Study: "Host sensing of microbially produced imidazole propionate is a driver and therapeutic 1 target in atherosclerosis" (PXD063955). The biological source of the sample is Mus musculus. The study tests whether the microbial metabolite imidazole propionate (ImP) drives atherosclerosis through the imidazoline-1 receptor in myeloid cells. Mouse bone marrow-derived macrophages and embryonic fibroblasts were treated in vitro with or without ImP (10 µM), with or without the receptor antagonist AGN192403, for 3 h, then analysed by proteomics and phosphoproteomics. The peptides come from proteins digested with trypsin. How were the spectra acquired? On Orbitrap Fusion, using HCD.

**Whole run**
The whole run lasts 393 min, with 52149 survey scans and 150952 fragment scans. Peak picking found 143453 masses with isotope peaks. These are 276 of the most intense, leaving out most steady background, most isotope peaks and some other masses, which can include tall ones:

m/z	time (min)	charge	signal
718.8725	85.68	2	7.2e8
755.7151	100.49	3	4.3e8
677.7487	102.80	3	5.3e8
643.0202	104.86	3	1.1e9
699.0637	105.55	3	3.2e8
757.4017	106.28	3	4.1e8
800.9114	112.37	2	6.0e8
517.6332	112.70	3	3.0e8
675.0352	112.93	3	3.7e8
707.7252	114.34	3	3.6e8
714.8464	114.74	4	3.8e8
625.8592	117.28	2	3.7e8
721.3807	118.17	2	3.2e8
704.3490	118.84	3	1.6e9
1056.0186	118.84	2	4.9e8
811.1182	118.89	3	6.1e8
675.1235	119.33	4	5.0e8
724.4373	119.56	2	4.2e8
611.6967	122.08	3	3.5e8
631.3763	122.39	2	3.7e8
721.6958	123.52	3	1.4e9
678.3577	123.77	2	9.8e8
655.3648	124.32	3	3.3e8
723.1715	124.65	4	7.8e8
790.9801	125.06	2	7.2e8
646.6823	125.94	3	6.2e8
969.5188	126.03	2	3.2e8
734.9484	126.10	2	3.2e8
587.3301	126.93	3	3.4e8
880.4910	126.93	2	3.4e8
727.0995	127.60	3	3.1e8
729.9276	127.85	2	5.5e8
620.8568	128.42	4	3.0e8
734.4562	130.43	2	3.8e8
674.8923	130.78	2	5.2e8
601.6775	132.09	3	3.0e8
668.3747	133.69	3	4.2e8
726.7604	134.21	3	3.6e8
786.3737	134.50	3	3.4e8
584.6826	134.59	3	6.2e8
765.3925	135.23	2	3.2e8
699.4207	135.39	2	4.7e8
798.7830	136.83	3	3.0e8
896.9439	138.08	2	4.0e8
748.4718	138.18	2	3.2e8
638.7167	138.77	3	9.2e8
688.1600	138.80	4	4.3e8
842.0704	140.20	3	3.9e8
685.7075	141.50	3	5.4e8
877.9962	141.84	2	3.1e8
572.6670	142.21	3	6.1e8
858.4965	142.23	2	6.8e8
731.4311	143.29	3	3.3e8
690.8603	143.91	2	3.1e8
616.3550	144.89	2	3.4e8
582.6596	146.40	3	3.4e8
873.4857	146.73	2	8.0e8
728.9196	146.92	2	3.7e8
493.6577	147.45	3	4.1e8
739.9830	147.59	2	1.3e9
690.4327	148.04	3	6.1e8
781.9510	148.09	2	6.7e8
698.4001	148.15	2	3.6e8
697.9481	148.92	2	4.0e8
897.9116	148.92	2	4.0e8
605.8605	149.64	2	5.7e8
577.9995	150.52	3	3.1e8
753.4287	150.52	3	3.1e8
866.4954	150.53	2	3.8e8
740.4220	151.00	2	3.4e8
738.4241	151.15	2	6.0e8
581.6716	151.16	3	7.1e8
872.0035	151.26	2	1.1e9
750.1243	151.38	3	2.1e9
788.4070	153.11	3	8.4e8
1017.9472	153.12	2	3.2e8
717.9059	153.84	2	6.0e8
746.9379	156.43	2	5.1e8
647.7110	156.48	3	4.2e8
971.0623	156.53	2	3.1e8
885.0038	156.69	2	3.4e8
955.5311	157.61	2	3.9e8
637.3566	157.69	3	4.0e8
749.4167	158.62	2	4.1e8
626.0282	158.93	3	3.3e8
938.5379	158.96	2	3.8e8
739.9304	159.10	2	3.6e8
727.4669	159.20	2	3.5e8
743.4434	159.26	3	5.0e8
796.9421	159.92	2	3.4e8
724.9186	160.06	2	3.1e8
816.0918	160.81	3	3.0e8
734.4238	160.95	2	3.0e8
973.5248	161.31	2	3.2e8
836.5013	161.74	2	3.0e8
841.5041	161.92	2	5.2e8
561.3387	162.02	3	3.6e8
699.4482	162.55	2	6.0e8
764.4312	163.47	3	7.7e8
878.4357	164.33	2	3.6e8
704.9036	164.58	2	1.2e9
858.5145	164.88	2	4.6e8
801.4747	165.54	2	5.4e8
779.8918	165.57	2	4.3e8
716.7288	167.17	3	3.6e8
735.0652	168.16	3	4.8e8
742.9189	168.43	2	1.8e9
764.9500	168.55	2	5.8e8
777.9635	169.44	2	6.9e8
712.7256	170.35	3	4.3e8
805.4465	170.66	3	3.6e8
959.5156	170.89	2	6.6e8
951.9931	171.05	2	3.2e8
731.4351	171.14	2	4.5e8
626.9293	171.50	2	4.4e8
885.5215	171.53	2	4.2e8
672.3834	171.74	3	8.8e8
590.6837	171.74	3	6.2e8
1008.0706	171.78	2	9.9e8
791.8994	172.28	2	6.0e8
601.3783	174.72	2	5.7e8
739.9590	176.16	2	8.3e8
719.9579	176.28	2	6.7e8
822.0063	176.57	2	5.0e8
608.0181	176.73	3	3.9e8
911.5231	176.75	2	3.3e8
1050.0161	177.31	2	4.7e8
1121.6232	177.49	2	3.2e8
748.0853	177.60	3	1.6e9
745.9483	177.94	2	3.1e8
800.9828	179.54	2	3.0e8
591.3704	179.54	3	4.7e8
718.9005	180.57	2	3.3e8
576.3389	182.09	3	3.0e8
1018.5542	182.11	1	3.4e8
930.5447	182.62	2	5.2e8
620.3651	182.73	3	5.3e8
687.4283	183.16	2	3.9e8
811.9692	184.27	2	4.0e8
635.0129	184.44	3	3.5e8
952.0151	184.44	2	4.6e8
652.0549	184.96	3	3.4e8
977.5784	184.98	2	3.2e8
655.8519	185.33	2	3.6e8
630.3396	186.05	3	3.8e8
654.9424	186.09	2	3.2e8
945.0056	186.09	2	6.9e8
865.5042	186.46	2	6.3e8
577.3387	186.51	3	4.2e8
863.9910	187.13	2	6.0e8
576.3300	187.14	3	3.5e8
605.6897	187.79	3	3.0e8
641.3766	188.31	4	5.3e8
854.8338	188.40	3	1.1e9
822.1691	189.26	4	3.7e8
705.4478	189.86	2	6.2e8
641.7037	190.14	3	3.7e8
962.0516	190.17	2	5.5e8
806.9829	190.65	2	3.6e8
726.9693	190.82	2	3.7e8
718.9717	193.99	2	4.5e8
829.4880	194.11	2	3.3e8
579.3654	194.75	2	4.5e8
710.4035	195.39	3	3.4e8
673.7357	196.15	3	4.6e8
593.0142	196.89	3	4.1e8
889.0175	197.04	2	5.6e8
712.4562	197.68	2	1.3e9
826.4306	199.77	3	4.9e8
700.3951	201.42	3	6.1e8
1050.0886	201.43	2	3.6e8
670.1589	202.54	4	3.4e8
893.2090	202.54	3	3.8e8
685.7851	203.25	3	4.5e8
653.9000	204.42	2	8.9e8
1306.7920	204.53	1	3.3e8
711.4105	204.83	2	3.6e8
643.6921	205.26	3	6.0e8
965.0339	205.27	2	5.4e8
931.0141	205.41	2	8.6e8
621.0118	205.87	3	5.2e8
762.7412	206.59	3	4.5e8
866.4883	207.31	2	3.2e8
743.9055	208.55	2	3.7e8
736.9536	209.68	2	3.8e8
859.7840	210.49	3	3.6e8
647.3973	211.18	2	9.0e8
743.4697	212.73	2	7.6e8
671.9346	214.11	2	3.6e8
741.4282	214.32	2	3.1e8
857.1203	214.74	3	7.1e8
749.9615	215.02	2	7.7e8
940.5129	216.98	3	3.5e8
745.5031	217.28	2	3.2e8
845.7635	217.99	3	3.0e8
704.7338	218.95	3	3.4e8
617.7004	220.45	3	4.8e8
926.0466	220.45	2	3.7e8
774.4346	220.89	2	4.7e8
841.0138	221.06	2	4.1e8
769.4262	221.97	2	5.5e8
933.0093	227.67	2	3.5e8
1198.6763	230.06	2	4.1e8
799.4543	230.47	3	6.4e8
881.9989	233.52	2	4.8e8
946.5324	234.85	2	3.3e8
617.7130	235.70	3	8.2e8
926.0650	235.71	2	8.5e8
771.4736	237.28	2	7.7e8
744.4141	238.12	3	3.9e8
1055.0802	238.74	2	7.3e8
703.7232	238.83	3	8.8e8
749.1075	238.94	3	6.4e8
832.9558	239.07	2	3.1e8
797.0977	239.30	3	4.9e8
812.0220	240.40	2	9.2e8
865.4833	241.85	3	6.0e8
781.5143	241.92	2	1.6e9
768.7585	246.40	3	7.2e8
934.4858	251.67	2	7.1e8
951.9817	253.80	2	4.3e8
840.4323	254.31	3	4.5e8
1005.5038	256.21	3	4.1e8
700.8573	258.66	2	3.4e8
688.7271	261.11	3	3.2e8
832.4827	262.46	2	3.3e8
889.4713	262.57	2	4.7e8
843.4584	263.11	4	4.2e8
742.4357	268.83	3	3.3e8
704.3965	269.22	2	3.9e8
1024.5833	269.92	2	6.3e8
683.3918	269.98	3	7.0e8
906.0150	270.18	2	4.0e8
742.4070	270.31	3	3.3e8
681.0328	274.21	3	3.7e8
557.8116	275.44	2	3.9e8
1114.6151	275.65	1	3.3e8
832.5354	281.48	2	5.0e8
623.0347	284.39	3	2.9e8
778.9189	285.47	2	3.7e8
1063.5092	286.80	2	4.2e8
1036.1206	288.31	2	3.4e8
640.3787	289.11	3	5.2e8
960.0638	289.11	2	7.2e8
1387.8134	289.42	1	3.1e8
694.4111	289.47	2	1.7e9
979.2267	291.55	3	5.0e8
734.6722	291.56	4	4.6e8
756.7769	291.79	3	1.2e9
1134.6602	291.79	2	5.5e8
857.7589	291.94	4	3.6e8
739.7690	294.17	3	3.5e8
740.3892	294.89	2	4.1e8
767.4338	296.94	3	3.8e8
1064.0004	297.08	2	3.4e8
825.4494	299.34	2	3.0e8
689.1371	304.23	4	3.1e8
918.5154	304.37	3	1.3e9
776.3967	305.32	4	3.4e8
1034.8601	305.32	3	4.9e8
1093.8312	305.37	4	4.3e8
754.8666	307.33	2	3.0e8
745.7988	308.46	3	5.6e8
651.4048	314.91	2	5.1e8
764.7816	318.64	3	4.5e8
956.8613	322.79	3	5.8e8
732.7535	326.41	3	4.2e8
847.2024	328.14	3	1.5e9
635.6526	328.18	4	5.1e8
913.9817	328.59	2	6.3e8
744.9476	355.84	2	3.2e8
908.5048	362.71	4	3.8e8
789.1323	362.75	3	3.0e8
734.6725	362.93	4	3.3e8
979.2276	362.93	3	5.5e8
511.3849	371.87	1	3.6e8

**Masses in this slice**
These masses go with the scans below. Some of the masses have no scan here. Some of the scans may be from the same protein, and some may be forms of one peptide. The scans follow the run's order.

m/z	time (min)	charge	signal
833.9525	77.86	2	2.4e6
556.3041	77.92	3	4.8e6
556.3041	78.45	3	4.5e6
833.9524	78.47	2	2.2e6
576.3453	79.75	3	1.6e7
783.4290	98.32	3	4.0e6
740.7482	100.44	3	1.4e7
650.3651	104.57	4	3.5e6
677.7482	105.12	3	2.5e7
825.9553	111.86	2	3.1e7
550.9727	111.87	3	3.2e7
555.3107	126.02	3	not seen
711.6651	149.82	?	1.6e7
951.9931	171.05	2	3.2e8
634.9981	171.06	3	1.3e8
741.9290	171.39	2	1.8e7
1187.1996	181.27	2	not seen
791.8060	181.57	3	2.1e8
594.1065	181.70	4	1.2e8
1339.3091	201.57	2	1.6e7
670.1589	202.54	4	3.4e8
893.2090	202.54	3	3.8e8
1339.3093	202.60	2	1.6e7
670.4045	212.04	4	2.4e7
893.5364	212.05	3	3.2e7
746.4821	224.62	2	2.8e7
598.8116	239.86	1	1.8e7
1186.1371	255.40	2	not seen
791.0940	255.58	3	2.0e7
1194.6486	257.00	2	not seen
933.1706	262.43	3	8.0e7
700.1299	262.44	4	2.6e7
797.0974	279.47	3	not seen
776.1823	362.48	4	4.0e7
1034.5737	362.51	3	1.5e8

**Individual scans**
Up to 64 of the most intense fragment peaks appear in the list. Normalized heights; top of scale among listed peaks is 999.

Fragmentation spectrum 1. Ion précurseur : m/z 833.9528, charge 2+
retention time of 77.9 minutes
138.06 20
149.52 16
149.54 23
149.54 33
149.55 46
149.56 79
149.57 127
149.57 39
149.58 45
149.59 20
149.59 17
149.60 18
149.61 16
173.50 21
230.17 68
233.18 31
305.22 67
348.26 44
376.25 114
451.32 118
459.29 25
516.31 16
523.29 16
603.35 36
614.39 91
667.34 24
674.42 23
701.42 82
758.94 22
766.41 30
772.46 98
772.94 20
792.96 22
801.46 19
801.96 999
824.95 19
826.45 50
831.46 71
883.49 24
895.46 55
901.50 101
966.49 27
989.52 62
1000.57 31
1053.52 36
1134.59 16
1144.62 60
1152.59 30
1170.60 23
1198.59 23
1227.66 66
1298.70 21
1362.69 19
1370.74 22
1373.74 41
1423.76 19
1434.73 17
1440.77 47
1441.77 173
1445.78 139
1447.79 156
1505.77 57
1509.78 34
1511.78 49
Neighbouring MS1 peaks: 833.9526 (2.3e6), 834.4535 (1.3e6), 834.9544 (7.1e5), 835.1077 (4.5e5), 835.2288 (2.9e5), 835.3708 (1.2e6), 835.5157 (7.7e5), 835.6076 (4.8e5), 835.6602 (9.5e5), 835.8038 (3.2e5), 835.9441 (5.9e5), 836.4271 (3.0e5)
Peak labels:
mz,ion
451.32,y1
614.39,y2
701.42,y3
772.46,y4
901.50,y5
1000.57,y6
1144.62,y8
376.25,b1
523.29,b2
667.34,b4
766.41,b5
895.46,b6
966.49,b7
1053.52,b8
883.49,y5-H2O
1227.66,y9-CH4SO
459.29,b2-CH4SO
603.35,b4-CH4SO
831.46,b6-CH4SO
989.52,b8-CH4SO
1152.59,b9-CH4SO
348.26,a1
801.96,prec-CH4SO^2+
824.95,prec-H2O^2+
305.22,cleaved tag
ID: (+304.21)-AM(+15.99)GSVEASYK(+304.21) (secure)
From: a variant or close relative of Pyruvate kinase PKM (Pkm, P52480)

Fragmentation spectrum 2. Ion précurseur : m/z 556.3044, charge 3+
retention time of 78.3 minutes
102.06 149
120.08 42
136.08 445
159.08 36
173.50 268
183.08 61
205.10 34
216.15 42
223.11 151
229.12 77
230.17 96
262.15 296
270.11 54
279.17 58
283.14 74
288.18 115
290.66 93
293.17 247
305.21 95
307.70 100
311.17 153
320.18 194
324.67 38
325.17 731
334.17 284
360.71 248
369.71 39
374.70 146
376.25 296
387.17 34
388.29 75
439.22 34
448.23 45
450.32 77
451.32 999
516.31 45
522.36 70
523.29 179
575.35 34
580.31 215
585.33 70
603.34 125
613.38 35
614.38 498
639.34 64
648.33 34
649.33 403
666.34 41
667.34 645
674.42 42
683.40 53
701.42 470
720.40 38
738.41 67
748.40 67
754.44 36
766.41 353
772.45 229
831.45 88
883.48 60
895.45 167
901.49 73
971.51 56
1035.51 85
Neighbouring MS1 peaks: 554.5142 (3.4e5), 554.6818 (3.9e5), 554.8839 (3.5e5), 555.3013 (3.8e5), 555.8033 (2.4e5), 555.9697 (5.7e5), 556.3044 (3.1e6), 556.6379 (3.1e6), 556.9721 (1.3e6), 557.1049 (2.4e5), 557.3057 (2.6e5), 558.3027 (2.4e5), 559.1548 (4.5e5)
Same neutral mass as scan 1, in a different charge state and at about the same time. The peaks in common include that scan's b4, b5, b6, y1, y2, y3, y4 and y5.
Peak labels:
mz,ion
451.32,y1
614.38,y2
307.70,y2^2+
701.42,y3
772.45,y4
901.49,y5
376.25,b1
523.29,b2
580.31,b3
667.34,b4
766.41,b5
895.45,b6
683.40,y3-H2O
754.44,y4-H2O
883.48,y5-H2O
516.31,b3-CH4SO
603.34,b4-CH4SO
649.33,b4-H2O
748.40,b5-H2O
831.45,b6-CH4SO
1035.51,b8-H2O
639.34,a4
738.41,a5
159.08,AS internal
229.12,VE internal
102.06,Imm-E
136.08,Imm-Y
305.21,cleaved tag
ID: (+304.21)-AM(+15.99)GSVEASYK(+304.21) (secure)
From: a variant or close relative of Pyruvate kinase PKM (Pkm, P52480)

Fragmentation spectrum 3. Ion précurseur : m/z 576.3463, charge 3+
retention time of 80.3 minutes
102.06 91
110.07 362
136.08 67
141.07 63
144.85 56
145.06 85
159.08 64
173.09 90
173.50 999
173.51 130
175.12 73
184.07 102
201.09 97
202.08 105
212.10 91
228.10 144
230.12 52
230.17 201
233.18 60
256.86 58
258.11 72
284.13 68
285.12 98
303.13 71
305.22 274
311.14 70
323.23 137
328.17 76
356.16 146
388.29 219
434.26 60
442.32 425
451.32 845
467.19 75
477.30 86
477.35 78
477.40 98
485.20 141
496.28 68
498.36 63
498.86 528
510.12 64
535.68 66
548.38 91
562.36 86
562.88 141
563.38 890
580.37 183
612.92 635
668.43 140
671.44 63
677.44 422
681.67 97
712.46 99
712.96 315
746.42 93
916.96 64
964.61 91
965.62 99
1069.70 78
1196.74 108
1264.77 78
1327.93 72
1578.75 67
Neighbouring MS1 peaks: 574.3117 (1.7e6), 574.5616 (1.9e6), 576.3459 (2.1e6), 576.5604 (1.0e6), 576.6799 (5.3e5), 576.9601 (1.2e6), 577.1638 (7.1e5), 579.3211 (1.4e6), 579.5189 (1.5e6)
Peak labels:
mz,ion
451.32,y1
442.32,y2^2+
498.86,y3^2+
563.38,y4^2+
612.92,y5^2+
677.44,y6^2+
712.96,y7^2+
145.06,b2
202.08,b3
303.13,b4
668.43,y6-H2O^2+
184.07,b3-H2O
285.12,b4-H2O
356.16,b5-H2O
485.20,b6-H2O
141.07,GT-H2O internal
159.08,GT internal
173.09,TA internal
201.09,AE internal
212.10,GTA-H2O internal
230.12,GTA internal
102.06,Imm-E
305.22,cleaved tag
ID: GSGTAEVELK(+304.21)K(+304.21) (secure)
From: Pyruvate kinase PKM (Pkm, P52480)

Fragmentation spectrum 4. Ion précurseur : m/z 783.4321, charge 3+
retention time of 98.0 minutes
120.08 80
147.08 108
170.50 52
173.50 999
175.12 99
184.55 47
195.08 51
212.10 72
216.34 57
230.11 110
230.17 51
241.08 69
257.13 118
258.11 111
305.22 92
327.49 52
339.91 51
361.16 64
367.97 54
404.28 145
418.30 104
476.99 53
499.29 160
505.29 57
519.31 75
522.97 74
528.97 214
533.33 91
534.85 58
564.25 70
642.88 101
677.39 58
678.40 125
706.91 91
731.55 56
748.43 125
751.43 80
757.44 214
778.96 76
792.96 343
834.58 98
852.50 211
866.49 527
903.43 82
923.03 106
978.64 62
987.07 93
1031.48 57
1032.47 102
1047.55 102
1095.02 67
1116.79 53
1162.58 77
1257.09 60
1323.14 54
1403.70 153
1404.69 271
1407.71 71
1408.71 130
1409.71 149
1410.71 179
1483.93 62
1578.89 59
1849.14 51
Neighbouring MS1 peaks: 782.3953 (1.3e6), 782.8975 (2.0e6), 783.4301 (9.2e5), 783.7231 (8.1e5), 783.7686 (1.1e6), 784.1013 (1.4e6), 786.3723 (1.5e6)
Peak labels:
mz,ion
147.08,y1
834.58,b2
534.85,b4^2+
642.88,b6^2+
678.40,b7^2+
706.91,b8^2+
757.44,b9^2+
792.96,b10^2+
866.49,b11^2+
923.03,b12^2+
987.07,b13^2+
257.13,y2-H2O
258.11,y2-NH3
748.43,b9-H2O^2+
212.10,AGT-H2O internal
230.11,AGT internal
120.08,Imm-F
305.22,cleaved tag
ID: (+304.21)-PK(+304.21)PHSEAGTAFIQTQQ (secure)
From: Pyruvate kinase PKM (Pkm, P52480)

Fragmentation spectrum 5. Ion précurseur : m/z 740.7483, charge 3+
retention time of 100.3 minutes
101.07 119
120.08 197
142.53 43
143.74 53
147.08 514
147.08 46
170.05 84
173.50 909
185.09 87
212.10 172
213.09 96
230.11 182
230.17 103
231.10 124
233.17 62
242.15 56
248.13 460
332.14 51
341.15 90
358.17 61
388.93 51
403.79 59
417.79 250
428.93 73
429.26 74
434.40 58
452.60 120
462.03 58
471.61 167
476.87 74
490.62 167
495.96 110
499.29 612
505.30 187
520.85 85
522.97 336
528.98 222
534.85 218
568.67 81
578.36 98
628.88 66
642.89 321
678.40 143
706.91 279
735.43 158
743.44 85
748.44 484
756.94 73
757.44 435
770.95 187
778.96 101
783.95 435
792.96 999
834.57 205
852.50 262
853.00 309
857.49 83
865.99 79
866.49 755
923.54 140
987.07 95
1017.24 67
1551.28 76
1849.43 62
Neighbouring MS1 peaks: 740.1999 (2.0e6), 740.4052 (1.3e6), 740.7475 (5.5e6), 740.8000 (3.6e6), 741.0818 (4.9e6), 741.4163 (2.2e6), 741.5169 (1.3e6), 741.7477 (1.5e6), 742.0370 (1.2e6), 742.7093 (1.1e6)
Against scan 4, the neutral mass is about 128.05 Da lighter. Recurring here: scan 4's b6^2+, b7^2+, b8^2+, b9^2+, b10^2+, b11^2+, b13^2+ and y1.
Peak labels:
mz,ion
147.08,y1
248.13,y2
834.57,b2
417.79,b2^2+
534.85,b4^2+
578.36,b5^2+
642.89,b6^2+
678.40,b7^2+
706.91,b8^2+
757.44,b9^2+
792.96,b10^2+
866.49,b11^2+
987.07,b13^2+
230.11,y2-H2O
231.10,y2-NH3
358.17,y3-H2O
748.44,b9-H2O^2+
783.95,b10-H2O^2+
857.49,b11-H2O^2+
242.15,IQ internal
101.07,Imm-Q
120.08,Imm-F
ID: (+304.21)-PK(+304.21)PHSEAGTAFIQTQ (secure)
From: Pyruvate kinase PKM (Pkm, P52480)

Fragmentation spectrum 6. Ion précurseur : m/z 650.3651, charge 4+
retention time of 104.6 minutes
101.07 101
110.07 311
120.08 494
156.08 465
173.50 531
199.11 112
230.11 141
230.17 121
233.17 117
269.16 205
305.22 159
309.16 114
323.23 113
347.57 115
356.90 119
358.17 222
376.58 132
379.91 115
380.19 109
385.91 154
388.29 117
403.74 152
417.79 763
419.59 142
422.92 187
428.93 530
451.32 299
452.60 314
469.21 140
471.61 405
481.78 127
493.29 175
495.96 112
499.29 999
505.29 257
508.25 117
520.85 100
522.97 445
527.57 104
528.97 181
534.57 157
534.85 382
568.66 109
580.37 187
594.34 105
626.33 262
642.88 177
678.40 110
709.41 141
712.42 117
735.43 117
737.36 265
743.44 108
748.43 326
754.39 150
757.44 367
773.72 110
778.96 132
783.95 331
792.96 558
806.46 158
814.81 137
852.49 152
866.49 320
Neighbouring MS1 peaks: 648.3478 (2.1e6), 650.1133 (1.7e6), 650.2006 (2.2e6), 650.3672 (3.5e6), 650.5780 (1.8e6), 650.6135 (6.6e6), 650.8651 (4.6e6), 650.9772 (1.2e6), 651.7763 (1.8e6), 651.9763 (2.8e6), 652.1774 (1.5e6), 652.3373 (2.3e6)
Compared with scan 4, this peptide measures about 250.16 Da heavier. Recurring here: scan 4's b4^2+, b6^2+, b7^2+, b9^2+, b10^2+ and b11^2+.
Peak labels:
mz,ion
156.08,y1
269.16,y2
626.33,y5
754.39,y6
417.79,b2^2+
534.85,b4^2+
356.90,b4^3+
385.91,b5^3+
642.88,b6^2+
428.93,b6^3+
678.40,b7^2+
452.60,b7^3+
471.61,b8^3+
757.44,b9^2+
505.29,b9^3+
792.96,b10^2+
528.97,b10^3+
866.49,b11^2+
380.19,y3-NH3
508.25,y4-NH3
737.36,y6-NH3
748.43,b9-H2O^2+
783.95,b10-H2O^2+
230.11,QT internal
358.17,QTQ internal
101.07,Imm-Q
110.07,Imm-H
120.08,Imm-F
305.22,cleaved tag
ID: (+304.21)-PK(+304.21)PHSEAGTAFIQTQQLH (secure)
From: Pyruvate kinase PKM (Pkm, P52480)

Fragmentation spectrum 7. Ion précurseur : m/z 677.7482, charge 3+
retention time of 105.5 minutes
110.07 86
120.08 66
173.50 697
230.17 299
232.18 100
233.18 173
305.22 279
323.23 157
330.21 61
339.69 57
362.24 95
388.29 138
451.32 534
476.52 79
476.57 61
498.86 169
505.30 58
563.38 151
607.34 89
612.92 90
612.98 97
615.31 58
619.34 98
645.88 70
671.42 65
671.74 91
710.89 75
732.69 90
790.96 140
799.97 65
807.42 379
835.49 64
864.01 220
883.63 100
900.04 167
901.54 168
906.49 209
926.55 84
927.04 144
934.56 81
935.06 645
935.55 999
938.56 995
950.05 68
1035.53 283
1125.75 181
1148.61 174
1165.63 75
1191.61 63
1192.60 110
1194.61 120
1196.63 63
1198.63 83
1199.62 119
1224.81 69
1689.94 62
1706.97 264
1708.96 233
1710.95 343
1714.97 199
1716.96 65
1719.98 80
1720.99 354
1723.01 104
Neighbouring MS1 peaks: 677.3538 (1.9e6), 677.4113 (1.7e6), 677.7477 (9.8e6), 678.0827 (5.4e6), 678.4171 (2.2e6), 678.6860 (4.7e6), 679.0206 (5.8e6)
Relative to scan 3, this peptide measures about 304.21 Da heavier. Recurring here: that scan's y1, y3^2+, y4^2+ and y5^2+. Shifted by that mass: scan 3's b4 to 607.34.
Peak labels:
mz,ion
451.32,y1
883.63,y2
498.86,y3^2+
1125.75,y4
563.38,y4^2+
1224.81,y5
612.92,y5^2+
362.24,b1
607.34,b4
807.42,b6
906.49,b7
1035.53,b8
1148.61,b9
790.96,b10^2+
671.74,prec-H2O^3+
305.22,cleaved tag
ID: (+304.21)-GSGTAEVELK(+304.21)K(+304.21) (secure)
From: Pyruvate kinase PKM (Pkm, P52480)

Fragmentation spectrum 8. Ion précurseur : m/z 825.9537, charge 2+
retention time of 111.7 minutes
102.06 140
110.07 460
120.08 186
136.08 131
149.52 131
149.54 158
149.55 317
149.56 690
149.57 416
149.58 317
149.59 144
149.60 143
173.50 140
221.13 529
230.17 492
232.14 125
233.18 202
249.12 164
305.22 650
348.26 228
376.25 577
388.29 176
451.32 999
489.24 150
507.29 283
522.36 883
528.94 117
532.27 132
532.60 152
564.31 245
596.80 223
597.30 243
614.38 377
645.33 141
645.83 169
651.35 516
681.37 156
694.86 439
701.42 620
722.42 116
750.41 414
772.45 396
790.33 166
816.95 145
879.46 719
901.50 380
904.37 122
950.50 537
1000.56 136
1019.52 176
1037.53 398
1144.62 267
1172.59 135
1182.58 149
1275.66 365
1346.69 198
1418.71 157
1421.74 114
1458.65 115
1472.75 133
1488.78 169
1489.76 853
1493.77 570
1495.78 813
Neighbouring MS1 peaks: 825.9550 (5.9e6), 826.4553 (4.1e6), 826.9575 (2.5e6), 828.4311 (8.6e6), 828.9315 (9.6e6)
Relative to scan 1, the neutral mass is about 16.00 Da lighter. The peaks in common include that scan's b1, y1, y2, y3, y4, y5, y6 and y8. Shifted by that mass: that scan's b2 to 507.29, b4 to 651.35, b5 to 750.41, b6 to 879.46, b7 to 950.50.
Peak labels:
mz,ion
451.32,y1
614.38,y2
701.42,y3
772.45,y4
901.50,y5
1000.56,y6
1144.62,y8
1275.66,y9
376.25,b1
507.29,b2
564.31,b3
651.35,b4
750.41,b5
879.46,b6
950.50,b7
1037.53,b8
1019.52,b8-H2O
1182.58,b9-H2O
348.26,a1
722.42,a5
816.95,prec-H2O^2+
102.06,Imm-E
136.08,Imm-Y
305.22,cleaved tag
ID: (+304.21)-AMGSVEASYK(+304.21) (secure)
From: a variant or close relative of Pyruvate kinase PKM (Pkm, P52480)

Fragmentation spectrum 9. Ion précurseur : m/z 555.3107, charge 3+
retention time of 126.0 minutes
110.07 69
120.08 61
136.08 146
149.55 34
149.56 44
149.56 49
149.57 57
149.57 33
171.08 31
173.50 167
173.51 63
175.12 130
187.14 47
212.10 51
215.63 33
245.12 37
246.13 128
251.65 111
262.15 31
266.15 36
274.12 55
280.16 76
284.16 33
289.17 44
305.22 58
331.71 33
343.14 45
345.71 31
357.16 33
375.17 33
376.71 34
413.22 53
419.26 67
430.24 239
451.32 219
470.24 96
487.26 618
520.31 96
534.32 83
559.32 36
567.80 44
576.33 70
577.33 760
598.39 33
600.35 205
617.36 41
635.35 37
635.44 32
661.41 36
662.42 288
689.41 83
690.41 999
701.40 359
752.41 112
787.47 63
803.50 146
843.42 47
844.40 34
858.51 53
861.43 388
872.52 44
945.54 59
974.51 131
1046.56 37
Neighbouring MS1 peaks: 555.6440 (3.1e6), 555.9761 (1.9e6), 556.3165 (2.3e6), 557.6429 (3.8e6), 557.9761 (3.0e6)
Peak labels:
mz,ion
175.12,y1
262.15,y2
430.24,y4
215.63,y4^2+
487.26,y5
600.35,y6
701.40,y7
861.43,y8
974.51,y9
419.26,b1
520.31,b2
577.33,b3
690.41,b4
803.50,b5
245.12,y2-NH3
413.22,y4-NH3
470.24,y5-NH3
843.42,y8-H2O
844.40,y8-NH3
559.32,b3-H2O
1046.56,b7-H2O
662.42,a4
246.13,IC(+57.02)-CO internal
274.12,IC(+57.02) internal
357.16,IC(+57.02)T-H2O internal
375.17,IC(+57.02)T internal
305.22,cleaved tag
ID: (+304.21)-NTGIIC(+57.02)TIGPASR (secure)
From: Pyruvate kinase PKM (Pkm, P52480)

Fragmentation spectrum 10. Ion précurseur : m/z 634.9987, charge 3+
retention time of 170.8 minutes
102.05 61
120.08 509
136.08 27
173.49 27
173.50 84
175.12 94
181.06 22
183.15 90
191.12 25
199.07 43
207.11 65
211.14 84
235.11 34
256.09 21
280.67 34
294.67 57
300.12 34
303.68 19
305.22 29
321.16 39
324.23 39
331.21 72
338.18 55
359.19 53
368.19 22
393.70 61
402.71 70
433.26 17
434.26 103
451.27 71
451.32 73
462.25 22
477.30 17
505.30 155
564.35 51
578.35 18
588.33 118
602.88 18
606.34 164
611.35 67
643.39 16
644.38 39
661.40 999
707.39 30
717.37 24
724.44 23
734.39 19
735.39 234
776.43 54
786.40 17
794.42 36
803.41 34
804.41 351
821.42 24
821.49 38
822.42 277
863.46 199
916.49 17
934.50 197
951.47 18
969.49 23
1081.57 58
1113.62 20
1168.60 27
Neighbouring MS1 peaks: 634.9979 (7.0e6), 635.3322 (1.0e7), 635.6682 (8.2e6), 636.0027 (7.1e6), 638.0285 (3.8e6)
Peak labels:
mz,ion
175.12,y1
338.18,y2
451.27,y3
564.35,y4
661.40,y5
331.21,y5^2+
776.43,y6
863.46,y7
934.50,y8
1081.57,y9
1168.60,y10
434.26,b1
505.30,b2
606.34,b3
735.39,b4
822.42,b5
969.49,b6
321.16,y2-NH3
433.26,y3-H2O
644.38,y5-NH3
916.49,y8-H2O
588.33,b3-H2O
717.37,b4-H2O
804.41,b5-H2O
951.47,b6-H2O
477.30,a2
578.35,a3
707.39,a4
794.42,a5
183.15,PI-CO internal
207.11,SF-CO internal
211.14,PI internal
235.11,SF internal
300.12,SDP internal
324.23,PIL internal
102.05,Imm-E
120.08,Imm-F
136.08,Imm-Y
305.22,cleaved tag
ID: (+304.21)-EATESFASDPILYR (secure)
From: Pyruvate kinase PKM (Pkm, P52480)

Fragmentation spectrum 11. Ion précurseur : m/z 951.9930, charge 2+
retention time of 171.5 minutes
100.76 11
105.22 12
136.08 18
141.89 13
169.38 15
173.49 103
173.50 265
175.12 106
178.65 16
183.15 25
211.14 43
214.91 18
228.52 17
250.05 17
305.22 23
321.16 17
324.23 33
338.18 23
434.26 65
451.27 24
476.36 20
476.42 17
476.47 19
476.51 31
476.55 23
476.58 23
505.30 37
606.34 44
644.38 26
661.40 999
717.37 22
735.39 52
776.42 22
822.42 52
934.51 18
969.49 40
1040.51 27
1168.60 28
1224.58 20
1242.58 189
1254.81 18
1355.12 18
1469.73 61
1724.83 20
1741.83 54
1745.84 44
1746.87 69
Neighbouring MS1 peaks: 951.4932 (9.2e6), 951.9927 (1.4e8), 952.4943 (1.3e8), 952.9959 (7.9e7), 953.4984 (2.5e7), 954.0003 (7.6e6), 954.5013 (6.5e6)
The same neutral mass as scan 10, in a different charge state. The peaks in common include that scan's b5, b6, y1, y2, y3, y5, y8 and y10.
Peak labels:
mz,ion
175.12,y1
338.18,y2
451.27,y3
661.40,y5
934.51,y8
1168.60,y10
1469.73,y13
434.26,b1
505.30,b2
606.34,b3
735.39,b4
822.42,b5
969.49,b6
1040.51,b7
1242.58,b9
321.16,y2-NH3
644.38,y5-NH3
717.37,b4-H2O
1224.58,b9-H2O
183.15,PI-CO internal
211.14,PI internal
324.23,PIL internal
136.08,Imm-Y
305.22,cleaved tag
ID: (+304.21)-EATESFASDPILYR (secure)
From: Pyruvate kinase PKM (Pkm, P52480)

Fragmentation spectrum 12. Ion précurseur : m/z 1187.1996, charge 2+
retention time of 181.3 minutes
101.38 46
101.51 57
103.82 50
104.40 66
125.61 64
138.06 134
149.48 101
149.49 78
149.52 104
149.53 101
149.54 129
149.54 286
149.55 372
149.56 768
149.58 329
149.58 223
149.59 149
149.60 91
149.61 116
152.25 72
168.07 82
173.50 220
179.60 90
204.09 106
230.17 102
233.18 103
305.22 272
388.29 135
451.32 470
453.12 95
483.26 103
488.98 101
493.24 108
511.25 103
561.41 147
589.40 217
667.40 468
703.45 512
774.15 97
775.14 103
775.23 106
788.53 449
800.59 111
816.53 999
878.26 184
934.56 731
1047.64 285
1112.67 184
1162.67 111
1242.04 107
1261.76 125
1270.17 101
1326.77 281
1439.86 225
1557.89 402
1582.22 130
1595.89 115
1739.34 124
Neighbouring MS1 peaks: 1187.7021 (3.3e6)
Peak labels:
mz,ion
451.32,y1
667.40,y3
934.56,y6
1047.64,y7
1162.67,y8
1557.89,y13
589.40,b3
703.45,b4
816.53,b5
1326.77,b11
1439.86,b12
561.41,a3
788.53,a5
511.25,PGAAVD internal
305.22,cleaved tag
ID: K(+304.21)GVNLPGAAVDLPAVSEK(+304.21) (probable)
From: Pyruvate kinase PKM (Pkm, P52480)

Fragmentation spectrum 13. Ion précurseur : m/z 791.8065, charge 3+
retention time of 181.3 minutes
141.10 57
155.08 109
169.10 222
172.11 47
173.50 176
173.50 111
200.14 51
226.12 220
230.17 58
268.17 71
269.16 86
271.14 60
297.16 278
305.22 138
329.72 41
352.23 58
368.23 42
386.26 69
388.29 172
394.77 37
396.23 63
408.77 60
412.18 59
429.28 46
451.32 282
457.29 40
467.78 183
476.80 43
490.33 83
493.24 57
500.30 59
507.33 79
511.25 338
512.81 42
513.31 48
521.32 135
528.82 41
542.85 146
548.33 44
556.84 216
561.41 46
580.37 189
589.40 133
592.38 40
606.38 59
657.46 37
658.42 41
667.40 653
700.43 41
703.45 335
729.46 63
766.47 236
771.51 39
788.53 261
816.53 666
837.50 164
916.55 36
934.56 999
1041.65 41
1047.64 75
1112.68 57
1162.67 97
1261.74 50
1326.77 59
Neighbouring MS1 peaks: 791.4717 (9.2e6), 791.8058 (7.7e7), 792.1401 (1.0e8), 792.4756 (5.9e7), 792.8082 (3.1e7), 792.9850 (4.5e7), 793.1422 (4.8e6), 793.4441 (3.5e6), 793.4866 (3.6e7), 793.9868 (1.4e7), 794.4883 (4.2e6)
The same neutral mass as scan 12, at another charge and at about the same time. The peaks in common include that scan's b4, b5, b11, y1, y3, y6, y7 and y8.
Peak labels:
mz,ion
451.32,y1
580.37,y2
667.40,y3
766.47,y4
837.50,y5
934.56,y6
467.78,y6^2+
1047.64,y7
1162.67,y8
1261.74,y9
490.33,b2
589.40,b3
703.45,b4
352.23,b4^2+
816.53,b5
408.77,b5^2+
457.29,b6^2+
1041.65,b8
521.32,b8^2+
1112.68,b9
556.84,b9^2+
606.38,b10^2+
1326.77,b11
916.55,y6-H2O
476.80,b7-H2O^2+
512.81,b8-NH3^2+
548.33,b9-NH3^2+
561.41,a3
788.53,a5
141.10,PA-CO internal
155.08,PG internal
169.10,PA internal
226.12,PGA internal
268.17,LPG internal
271.14,GVN internal
297.16,PGAA internal
396.23,PGAAV internal
511.25,PGAAVD internal
305.22,cleaved tag
513.31,b8-NH3^2+ 13C
ID: K(+304.21)GVNLPGAAVDLPAVSEK(+304.21) (secure)
From: Pyruvate kinase PKM (Pkm, P52480)

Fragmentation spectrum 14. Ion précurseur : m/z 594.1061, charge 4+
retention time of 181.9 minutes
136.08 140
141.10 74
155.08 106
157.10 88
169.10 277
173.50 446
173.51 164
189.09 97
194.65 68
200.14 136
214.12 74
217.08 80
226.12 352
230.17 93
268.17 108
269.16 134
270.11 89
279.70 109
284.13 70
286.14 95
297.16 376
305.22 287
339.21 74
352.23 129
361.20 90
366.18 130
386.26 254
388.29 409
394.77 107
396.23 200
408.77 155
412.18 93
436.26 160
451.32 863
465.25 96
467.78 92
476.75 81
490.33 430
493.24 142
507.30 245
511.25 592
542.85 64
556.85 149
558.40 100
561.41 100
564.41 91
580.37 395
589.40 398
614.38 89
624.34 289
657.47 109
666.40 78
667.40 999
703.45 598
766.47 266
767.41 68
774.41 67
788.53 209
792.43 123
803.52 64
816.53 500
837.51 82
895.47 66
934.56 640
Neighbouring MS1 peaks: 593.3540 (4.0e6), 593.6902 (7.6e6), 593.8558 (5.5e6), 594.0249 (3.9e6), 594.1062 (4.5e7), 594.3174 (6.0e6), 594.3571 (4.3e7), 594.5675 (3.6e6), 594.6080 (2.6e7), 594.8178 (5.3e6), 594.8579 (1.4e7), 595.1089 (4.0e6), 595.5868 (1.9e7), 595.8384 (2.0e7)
Same neutral mass as scan 13, in a different charge state. Recurring here: scan 13's b9^2+, y1, y2, y3, y4, y5, y6 and y6^2+.
Peak labels:
mz,ion
451.32,y1
580.37,y2
667.40,y3
766.47,y4
837.51,y5
934.56,y6
467.78,y6^2+
490.33,b2
589.40,b3
703.45,b4
352.23,b4^2+
816.53,b5
408.77,b5^2+
556.85,b9^2+
561.41,a3
788.53,a5
141.10,PA-CO internal
155.08,PG internal
157.10,GV internal
169.10,PA internal
189.09,SE-CO internal
214.12,VN internal
217.08,SE internal
226.12,PGA internal
268.17,LPG internal
286.14,AVD internal
297.16,PGAA internal
339.21,LPGA internal
396.23,PGAAV internal
511.25,PGAAVD internal
305.22,cleaved tag
ID: K(+304.21)GVNLPGAAVDLPAVSEK(+304.21) (secure)
From: Pyruvate kinase PKM (Pkm, P52480)

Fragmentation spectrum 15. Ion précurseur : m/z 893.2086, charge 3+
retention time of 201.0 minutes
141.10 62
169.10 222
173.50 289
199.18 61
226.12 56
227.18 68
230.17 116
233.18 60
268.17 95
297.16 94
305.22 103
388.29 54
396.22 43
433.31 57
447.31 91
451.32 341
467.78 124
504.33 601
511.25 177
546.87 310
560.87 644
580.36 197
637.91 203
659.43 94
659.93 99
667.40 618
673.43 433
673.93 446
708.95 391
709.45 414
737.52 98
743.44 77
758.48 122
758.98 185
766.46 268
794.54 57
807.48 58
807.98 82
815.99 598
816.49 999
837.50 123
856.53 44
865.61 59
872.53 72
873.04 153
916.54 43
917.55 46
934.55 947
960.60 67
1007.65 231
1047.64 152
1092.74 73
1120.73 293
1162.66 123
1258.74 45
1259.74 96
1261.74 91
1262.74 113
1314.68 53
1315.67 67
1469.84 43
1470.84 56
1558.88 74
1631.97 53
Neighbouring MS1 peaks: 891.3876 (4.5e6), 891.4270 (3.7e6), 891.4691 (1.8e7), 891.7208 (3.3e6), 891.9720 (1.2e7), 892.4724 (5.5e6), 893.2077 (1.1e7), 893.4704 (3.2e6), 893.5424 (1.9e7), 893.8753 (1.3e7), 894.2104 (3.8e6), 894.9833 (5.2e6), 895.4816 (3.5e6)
Compared with scan 13, the neutral mass is about 304.21 Da heavier. The peaks in common include scan 13's y3, y4, y5, y6, y6^2+, y7, y8 and y9. Shifted by that mass, divided by the ion's charge: that scan's b2 to 794.54, b4 to 1007.65, b4^2+ to 504.33, b5 to 1120.73, b5^2+ to 560.87.
Peak labels:
mz,ion
451.32,y1
580.36,y2
667.40,y3
766.46,y4
837.50,y5
934.55,y6
467.78,y6^2+
1047.64,y7
1162.66,y8
1261.74,y9
737.52,b1
794.54,b2
447.31,b3^2+
1007.65,b4
504.33,b4^2+
1120.73,b5
560.87,b5^2+
637.91,b7^2+
673.43,b8^2+
708.95,b9^2+
758.48,b10^2+
815.99,b11^2+
872.53,b12^2+
433.31,y1-H2O
916.54,y6-H2O
807.48,b11-NH3^2+
865.61,a3
1092.74,a5
141.10,PA-CO internal
169.10,PA internal
226.12,PGA internal
268.17,LPG internal
297.16,PGAA internal
396.22,PGAAV internal
511.25,PGAAVD internal
305.22,cleaved tag
673.93,b8^2+ 13C
709.45,b9^2+ 13C
758.98,b10^2+ 13C
807.98,b11-NH3^2+ 13C
816.49,b11^2+ 13C
917.55,y6-H2O 13C
1262.74,y9 13C
ID: (+304.21)-K(+304.21)GVNLPGAAVDLPAVSEK(+304.21) (secure)
From: Pyruvate kinase PKM (Pkm, P52480)

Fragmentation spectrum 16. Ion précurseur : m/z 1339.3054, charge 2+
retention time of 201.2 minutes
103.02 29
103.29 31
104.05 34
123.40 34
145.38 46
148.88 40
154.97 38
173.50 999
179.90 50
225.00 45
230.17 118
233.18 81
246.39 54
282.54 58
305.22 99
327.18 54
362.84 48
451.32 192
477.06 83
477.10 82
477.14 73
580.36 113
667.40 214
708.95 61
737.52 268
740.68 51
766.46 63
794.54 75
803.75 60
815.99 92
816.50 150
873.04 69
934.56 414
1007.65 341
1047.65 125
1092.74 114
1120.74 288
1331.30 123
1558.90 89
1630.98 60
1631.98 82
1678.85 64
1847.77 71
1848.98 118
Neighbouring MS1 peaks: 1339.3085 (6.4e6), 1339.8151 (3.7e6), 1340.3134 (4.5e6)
The same neutral mass as scan 15, in a different charge state and at about the same time. Shared peaks include that scan's b9^2+, b11^2+, y1, y2, y3, y4, y6 and y7.
Peak labels:
mz,ion
451.32,y1
580.36,y2
667.40,y3
766.46,y4
934.56,y6
1047.65,y7
737.52,b1
794.54,b2
1007.65,b4
1120.74,b5
708.95,b9^2+
1630.98,b11
815.99,b11^2+
1092.74,a5
305.22,cleaved tag
816.50,b11^2+ 13C
1631.98,b11 13C
ID: (+304.21)-K(+304.21)GVNLPGAAVDLPAVSEK(+304.21) (secure)
From: Pyruvate kinase PKM (Pkm, P52480)

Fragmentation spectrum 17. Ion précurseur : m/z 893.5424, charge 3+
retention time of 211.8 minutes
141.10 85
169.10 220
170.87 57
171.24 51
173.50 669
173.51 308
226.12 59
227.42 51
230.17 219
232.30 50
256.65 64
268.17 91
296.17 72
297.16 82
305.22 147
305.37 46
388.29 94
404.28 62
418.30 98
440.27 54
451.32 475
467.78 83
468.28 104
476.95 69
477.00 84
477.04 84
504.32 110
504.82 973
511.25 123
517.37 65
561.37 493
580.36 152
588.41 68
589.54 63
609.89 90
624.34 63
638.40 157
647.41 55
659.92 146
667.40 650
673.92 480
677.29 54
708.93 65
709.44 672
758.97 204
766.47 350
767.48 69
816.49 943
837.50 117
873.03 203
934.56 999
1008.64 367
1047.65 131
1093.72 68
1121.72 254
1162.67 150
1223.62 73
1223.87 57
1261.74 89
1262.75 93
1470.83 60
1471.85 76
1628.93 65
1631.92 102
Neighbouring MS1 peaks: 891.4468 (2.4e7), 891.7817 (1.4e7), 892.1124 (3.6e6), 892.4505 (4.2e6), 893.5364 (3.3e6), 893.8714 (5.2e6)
Against scan 15, this peptide measures about 1.00 Da heavier. Recurring here: that scan's y3, y4, y5, y6, y6^2+, y7, y8 and y9. Shifted by that mass, divided by the ion's charge: scan 15's b4 to 1008.64, b4^2+ to 504.82, b5 to 1121.72, b5^2+ to 561.37, b7^2+ to 638.40.
Peak labels:
mz,ion
451.32,y1
580.36,y2
667.40,y3
766.47,y4
837.50,y5
934.56,y6
467.78,y6^2+
1047.65,y7
1162.67,y8
1261.74,y9
1008.64,b4
504.82,b4^2+
1121.72,b5
561.37,b5^2+
609.89,b6^2+
638.40,b7^2+
673.92,b8^2+
709.44,b9^2+
758.97,b10^2+
816.49,b11^2+
873.03,b12^2+
1093.72,a5
141.10,PA-CO internal
169.10,PA internal
226.12,PGA internal
268.17,LPG internal
297.16,PGAA internal
511.25,PGAAVD internal
305.22,cleaved tag
1262.75,y9 13C
ID: (+304.21)-K(+304.21)GVN(+0.98)LPGAAVDLPAVSEK(+304.21) (probable)
From: Pyruvate kinase PKM (Pkm, P52480)

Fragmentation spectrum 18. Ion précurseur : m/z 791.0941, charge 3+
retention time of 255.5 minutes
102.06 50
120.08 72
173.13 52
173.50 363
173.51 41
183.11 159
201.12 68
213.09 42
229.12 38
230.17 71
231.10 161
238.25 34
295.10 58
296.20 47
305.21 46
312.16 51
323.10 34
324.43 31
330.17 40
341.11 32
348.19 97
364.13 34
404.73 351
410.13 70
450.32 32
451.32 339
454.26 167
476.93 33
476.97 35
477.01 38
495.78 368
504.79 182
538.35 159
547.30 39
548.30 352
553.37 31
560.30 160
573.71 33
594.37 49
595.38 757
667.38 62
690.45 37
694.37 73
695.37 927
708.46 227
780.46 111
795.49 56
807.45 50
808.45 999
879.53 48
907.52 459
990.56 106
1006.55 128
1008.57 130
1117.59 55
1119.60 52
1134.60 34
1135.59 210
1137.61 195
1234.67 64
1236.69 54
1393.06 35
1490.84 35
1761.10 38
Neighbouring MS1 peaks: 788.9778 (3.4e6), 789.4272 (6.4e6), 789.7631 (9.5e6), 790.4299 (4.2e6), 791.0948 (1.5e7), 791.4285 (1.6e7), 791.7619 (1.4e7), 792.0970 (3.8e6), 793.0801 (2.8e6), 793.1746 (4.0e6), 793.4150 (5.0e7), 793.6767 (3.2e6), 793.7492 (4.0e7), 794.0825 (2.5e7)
Peak labels:
mz,ion
451.32,y1
538.35,y2
595.38,y3
708.46,y4
795.49,y5
1006.55,y8
1135.59,y9
1234.67,y10
548.30,b3
695.37,b4
808.45,b5
907.52,b6
1008.57,b7
1137.61,b8
1236.69,b9
690.45,y4-H2O
1117.59,y9-H2O
990.56,b7-H2O
1119.60,b8-H2O
667.38,a4
780.46,a5
879.53,a6
173.13,VT-CO internal
183.11,VT-H2O internal
201.12,VT internal
213.09,TE-H2O internal
229.12,EV internal
231.10,TE internal
312.16,VTE-H2O internal
330.17,VTE internal
341.11,EN(-17.03)GG internal
102.06,Imm-E
120.08,Imm-F
305.21,cleaved tag
ID: (+304.21)-GADFLVTEVEN(-17.03)GGSLGSK(+304.21) (favoured)
From: Pyruvate kinase PKM (Pkm, P52480), if the peptide is right

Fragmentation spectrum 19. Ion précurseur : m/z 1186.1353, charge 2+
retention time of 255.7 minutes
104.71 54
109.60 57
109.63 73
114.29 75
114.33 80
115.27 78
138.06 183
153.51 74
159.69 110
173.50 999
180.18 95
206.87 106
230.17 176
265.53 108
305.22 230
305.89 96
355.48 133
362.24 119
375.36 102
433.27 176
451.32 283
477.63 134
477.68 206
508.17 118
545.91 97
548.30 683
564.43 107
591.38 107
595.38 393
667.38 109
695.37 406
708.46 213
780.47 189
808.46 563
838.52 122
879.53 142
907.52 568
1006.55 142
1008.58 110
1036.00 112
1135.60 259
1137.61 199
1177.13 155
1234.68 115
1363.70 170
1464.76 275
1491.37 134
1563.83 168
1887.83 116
Peak labels:
mz,ion
451.32,y1
595.38,y3
708.46,y4
1006.55,y8
1135.60,y9
1363.70,y11
1464.76,y12
1563.83,y13
362.24,b1
433.27,b2
548.30,b3
695.37,b4
808.46,b5
907.52,b6
1008.58,b7
1137.61,b8
667.38,a4
780.47,a5
879.53,a6
1177.13,prec-H2O^2+
305.22,cleaved tag
ID: (+304.21)-GADFLVTEVEN(-17.03)GGSLGSK(+304.21) (favoured)
From: Pyruvate kinase PKM (Pkm, P52480), if the peptide is right

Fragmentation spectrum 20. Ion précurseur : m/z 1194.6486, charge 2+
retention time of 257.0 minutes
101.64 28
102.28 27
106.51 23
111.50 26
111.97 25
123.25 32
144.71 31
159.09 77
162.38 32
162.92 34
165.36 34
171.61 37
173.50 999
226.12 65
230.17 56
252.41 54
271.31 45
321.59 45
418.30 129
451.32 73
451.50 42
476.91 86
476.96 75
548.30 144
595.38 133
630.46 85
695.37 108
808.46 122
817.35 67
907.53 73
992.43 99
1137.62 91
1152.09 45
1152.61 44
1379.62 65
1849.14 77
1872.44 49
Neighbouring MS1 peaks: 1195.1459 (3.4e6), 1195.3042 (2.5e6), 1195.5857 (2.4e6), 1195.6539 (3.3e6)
Peak labels:
mz,ion
451.32,y1
595.38,y3
1152.61,y9
548.30,b3
695.37,b4
808.46,b5
907.53,b6
1137.62,b8
ID: (+304.21)-GADFLVTEVENGGSLGSK(+304.21) (probable)
From: Pyruvate kinase PKM (Pkm, P52480)

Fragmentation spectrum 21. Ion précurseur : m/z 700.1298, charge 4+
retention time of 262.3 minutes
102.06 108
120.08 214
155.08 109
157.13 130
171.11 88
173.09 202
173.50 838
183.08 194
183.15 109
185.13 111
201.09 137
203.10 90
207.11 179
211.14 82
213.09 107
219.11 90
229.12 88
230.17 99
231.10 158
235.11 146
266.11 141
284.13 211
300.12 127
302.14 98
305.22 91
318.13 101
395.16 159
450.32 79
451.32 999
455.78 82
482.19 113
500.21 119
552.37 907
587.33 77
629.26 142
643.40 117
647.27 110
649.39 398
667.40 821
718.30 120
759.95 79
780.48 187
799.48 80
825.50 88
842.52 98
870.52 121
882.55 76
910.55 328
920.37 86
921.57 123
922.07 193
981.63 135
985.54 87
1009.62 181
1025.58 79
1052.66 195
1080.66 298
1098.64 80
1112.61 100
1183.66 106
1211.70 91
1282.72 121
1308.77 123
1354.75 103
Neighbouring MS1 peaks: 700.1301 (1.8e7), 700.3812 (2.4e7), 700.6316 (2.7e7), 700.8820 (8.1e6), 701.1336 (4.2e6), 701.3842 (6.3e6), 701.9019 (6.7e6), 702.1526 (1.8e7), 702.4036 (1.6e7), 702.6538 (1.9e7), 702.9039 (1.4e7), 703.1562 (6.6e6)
Peak labels:
mz,ion
451.32,y1
552.37,y2
667.40,y3
780.48,y4
825.50,y12^2+
201.09,b2
302.14,b3
649.39,y3-H2O
759.95,y11-H2O^2+
921.57,y14-H2O^2+
183.08,b2-H2O
284.13,b3-H2O
500.21,b5-H2O
647.27,b6-H2O
718.30,b7-H2O
920.37,b9-H2O
102.06,a1
173.09,a2
157.13,AL-CO internal
171.11,VA internal
183.15,PI-CO internal
185.13,AL internal
203.10,TE-CO internal
207.11,SF-CO internal
211.14,PI internal
213.09,DP internal
219.11,FA internal
229.12,LD internal
231.10,TE internal
235.11,SF internal
300.12,SDP internal
318.13,TES internal
643.40,PILYR internal
120.08,Imm-F
305.22,cleaved tag
922.07,y14-H2O^2+ 13C
ID: EATESFASDPILYRPVAVALDTK(+304.21) (probable)
From: Pyruvate kinase PKM (Pkm, P52480)

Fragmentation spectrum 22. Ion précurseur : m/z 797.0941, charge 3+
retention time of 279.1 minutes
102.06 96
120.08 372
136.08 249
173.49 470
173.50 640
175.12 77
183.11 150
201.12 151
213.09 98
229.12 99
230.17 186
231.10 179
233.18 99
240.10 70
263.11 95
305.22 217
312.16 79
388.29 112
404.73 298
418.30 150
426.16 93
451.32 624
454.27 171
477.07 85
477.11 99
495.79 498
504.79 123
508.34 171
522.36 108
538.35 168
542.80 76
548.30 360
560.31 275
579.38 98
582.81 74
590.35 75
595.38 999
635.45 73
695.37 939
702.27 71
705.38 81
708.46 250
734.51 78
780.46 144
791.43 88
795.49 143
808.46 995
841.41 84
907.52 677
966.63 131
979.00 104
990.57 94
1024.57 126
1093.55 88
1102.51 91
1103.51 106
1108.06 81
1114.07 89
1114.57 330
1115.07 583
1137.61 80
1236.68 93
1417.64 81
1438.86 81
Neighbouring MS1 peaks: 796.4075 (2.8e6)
Compared with scan 20, this peptide measures about 0.98 Da heavier. Shared peaks include that scan's b3, b4, b5, b6, b8, y1 and y3.
Peak labels:
mz,ion
451.32,y1
538.35,y2
595.38,y3
708.46,y4
795.49,y5
1024.57,y8
791.43,y13^2+
548.30,b3
695.37,b4
808.46,b5
907.52,b6
1137.61,b8
1236.68,b9
990.57,b7-H2O
780.46,a5
183.11,VT-H2O internal
201.12,VT internal
213.09,TE-H2O internal
229.12,EV internal
231.10,TE internal
263.11,DF internal
102.06,Imm-E
120.08,Imm-F
305.22,cleaved tag
ID: (+304.21)-GADFLVTEVEN(+0.98)GGSLGSK(+304.21) (probable)
From: Pyruvate kinase PKM (Pkm, P52480)

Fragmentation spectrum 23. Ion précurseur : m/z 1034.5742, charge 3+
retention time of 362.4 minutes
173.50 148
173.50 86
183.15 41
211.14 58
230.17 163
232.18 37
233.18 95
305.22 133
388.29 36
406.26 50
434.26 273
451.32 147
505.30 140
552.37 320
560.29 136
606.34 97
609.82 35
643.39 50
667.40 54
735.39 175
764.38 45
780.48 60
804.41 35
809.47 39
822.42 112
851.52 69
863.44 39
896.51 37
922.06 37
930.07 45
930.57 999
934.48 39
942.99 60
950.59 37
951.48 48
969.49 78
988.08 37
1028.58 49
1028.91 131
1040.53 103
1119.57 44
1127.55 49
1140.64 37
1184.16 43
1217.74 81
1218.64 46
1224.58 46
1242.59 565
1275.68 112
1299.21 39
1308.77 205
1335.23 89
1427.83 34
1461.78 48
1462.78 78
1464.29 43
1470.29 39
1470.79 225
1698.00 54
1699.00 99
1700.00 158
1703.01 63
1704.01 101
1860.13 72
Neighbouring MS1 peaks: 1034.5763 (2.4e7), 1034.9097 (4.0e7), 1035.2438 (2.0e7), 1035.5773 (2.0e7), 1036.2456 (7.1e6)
Against scan 21, the neutral mass is about 304.21 Da heavier. Shared peaks include scan 21's y1, y2, y3 and y4. Moved by the same mass: scan 21's b2 to 505.30, b3 to 606.34.
Peak labels:
mz,ion
451.32,y1
552.37,y2
667.40,y3
780.48,y4
851.52,y5
950.59,y6
1217.74,y9
1860.13,y14
930.57,y14^2+
988.08,y15^2+
1184.16,y19^2+
1299.21,y21^2+
434.26,b1
505.30,b2
606.34,b3
735.39,b4
822.42,b5
969.49,b6
1040.53,b7
1127.55,b8
1242.59,b9
942.99,b14^2+
1275.68,b21^2+
922.06,y14-NH3^2+
804.41,b5-H2O
951.48,b6-H2O
1224.58,b9-H2O
934.48,b14-NH3^2+
406.26,a1
1028.58,prec-H2O^3+
1028.91,prec-NH3^3+
183.15,PI-CO internal
211.14,PI internal
643.39,PILYR internal
305.22,cleaved tag
ID: (+304.21)-EATESFASDPILYRPVAVALDTK(+304.21) (secure)
From: Pyruvate kinase PKM (Pkm, P52480)
Probable second peptide in the scan: (+304.21)-AEGSDVANAVLDGADC(+57.02)IMLSGETAK(+304.21) (3+), giving b5 764.38, y5 809.47, b6 863.44, y6 896.51, b9 1119.57, y8 1140.64, b10 1218.64

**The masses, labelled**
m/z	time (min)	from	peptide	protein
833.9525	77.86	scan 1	(+304.21)-AM(+15.99)GSVEASYK(+304.21)	a variant or close relative of Pkm
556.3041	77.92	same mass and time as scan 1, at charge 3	(+304.21)-AM(+15.99)GSVEASYK(+304.21)	a variant or close relative of Pkm
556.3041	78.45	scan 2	(+304.21)-AM(+15.99)GSVEASYK(+304.21)	a variant or close relative of Pkm
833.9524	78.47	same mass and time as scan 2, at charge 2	(+304.21)-AM(+15.99)GSVEASYK(+304.21)	a variant or close relative of Pkm
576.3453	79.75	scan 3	GSGTAEVELK(+304.21)K(+304.21)	Pkm
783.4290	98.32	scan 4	(+304.21)-PK(+304.21)PHSEAGTAFIQTQQ	Pkm
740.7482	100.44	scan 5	(+304.21)-PK(+304.21)PHSEAGTAFIQTQ	Pkm
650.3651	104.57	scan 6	(+304.21)-PK(+304.21)PHSEAGTAFIQTQQLH	Pkm
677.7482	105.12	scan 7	(+304.21)-GSGTAEVELK(+304.21)K(+304.21)	Pkm
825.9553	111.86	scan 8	(+304.21)-AMGSVEASYK(+304.21)	a variant or close relative of Pkm
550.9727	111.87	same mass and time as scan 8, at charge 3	(+304.21)-AMGSVEASYK(+304.21)	a variant or close relative of Pkm
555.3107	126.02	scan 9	(+304.21)-NTGIIC(+57.02)TIGPASR	Pkm
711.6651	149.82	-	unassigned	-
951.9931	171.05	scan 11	(+304.21)-EATESFASDPILYR	Pkm
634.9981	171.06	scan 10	(+304.21)-EATESFASDPILYR	Pkm
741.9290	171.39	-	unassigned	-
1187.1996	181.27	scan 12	K(+304.21)GVNLPGAAVDLPAVSEK(+304.21)	Pkm
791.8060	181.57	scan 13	K(+304.21)GVNLPGAAVDLPAVSEK(+304.21)	Pkm
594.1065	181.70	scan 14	K(+304.21)GVNLPGAAVDLPAVSEK(+304.21)	Pkm
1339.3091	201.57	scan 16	(+304.21)-K(+304.21)GVNLPGAAVDLPAVSEK(+304.21)	Pkm
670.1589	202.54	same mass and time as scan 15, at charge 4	(+304.21)-K(+304.21)GVNLPGAAVDLPAVSEK(+304.21)	Pkm
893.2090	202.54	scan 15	(+304.21)-K(+304.21)GVNLPGAAVDLPAVSEK(+304.21)	Pkm
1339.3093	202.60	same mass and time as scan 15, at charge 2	(+304.21)-K(+304.21)GVNLPGAAVDLPAVSEK(+304.21)	Pkm
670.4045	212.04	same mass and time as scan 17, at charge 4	(+304.21)-K(+304.21)GVN(+0.98)LPGAAVDLPAVSEK(+304.21)	Pkm
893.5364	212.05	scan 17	(+304.21)-K(+304.21)GVN(+0.98)LPGAAVDLPAVSEK(+304.21)	Pkm
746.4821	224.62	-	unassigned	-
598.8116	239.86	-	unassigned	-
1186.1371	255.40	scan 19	(+304.21)-GADFLVTEVEN(-17.03)GGSLGSK(+304.21) (uncertain)	Pkm, if the peptide is right
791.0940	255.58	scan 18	(+304.21)-GADFLVTEVEN(-17.03)GGSLGSK(+304.21) (uncertain)	Pkm, if the peptide is right
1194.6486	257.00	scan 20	(+304.21)-GADFLVTEVENGGSLGSK(+304.21)	Pkm
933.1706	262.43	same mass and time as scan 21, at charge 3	EATESFASDPILYRPVAVALDTK(+304.21)	Pkm
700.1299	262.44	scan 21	EATESFASDPILYRPVAVALDTK(+304.21)	Pkm
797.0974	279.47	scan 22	(+304.21)-GADFLVTEVEN(+0.98)GGSLGSK(+304.21)	Pkm
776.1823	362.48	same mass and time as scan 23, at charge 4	(+304.21)-EATESFASDPILYRPVAVALDTK(+304.21)	Pkm
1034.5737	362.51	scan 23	(+304.21)-EATESFASDPILYRPVAVALDTK(+304.21)	Pkm

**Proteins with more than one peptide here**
- Scans 1, 2, 3, 4, 5, 6, 7, 8, 9, 10, 11, 12, 13, 14, 15, 16, 17, 20, 21, 22 and 23: 10 peptides of Pyruvate kinase PKM (Pkm, P52480) or of its close relatives. Scans 18 and 19 may belong here too.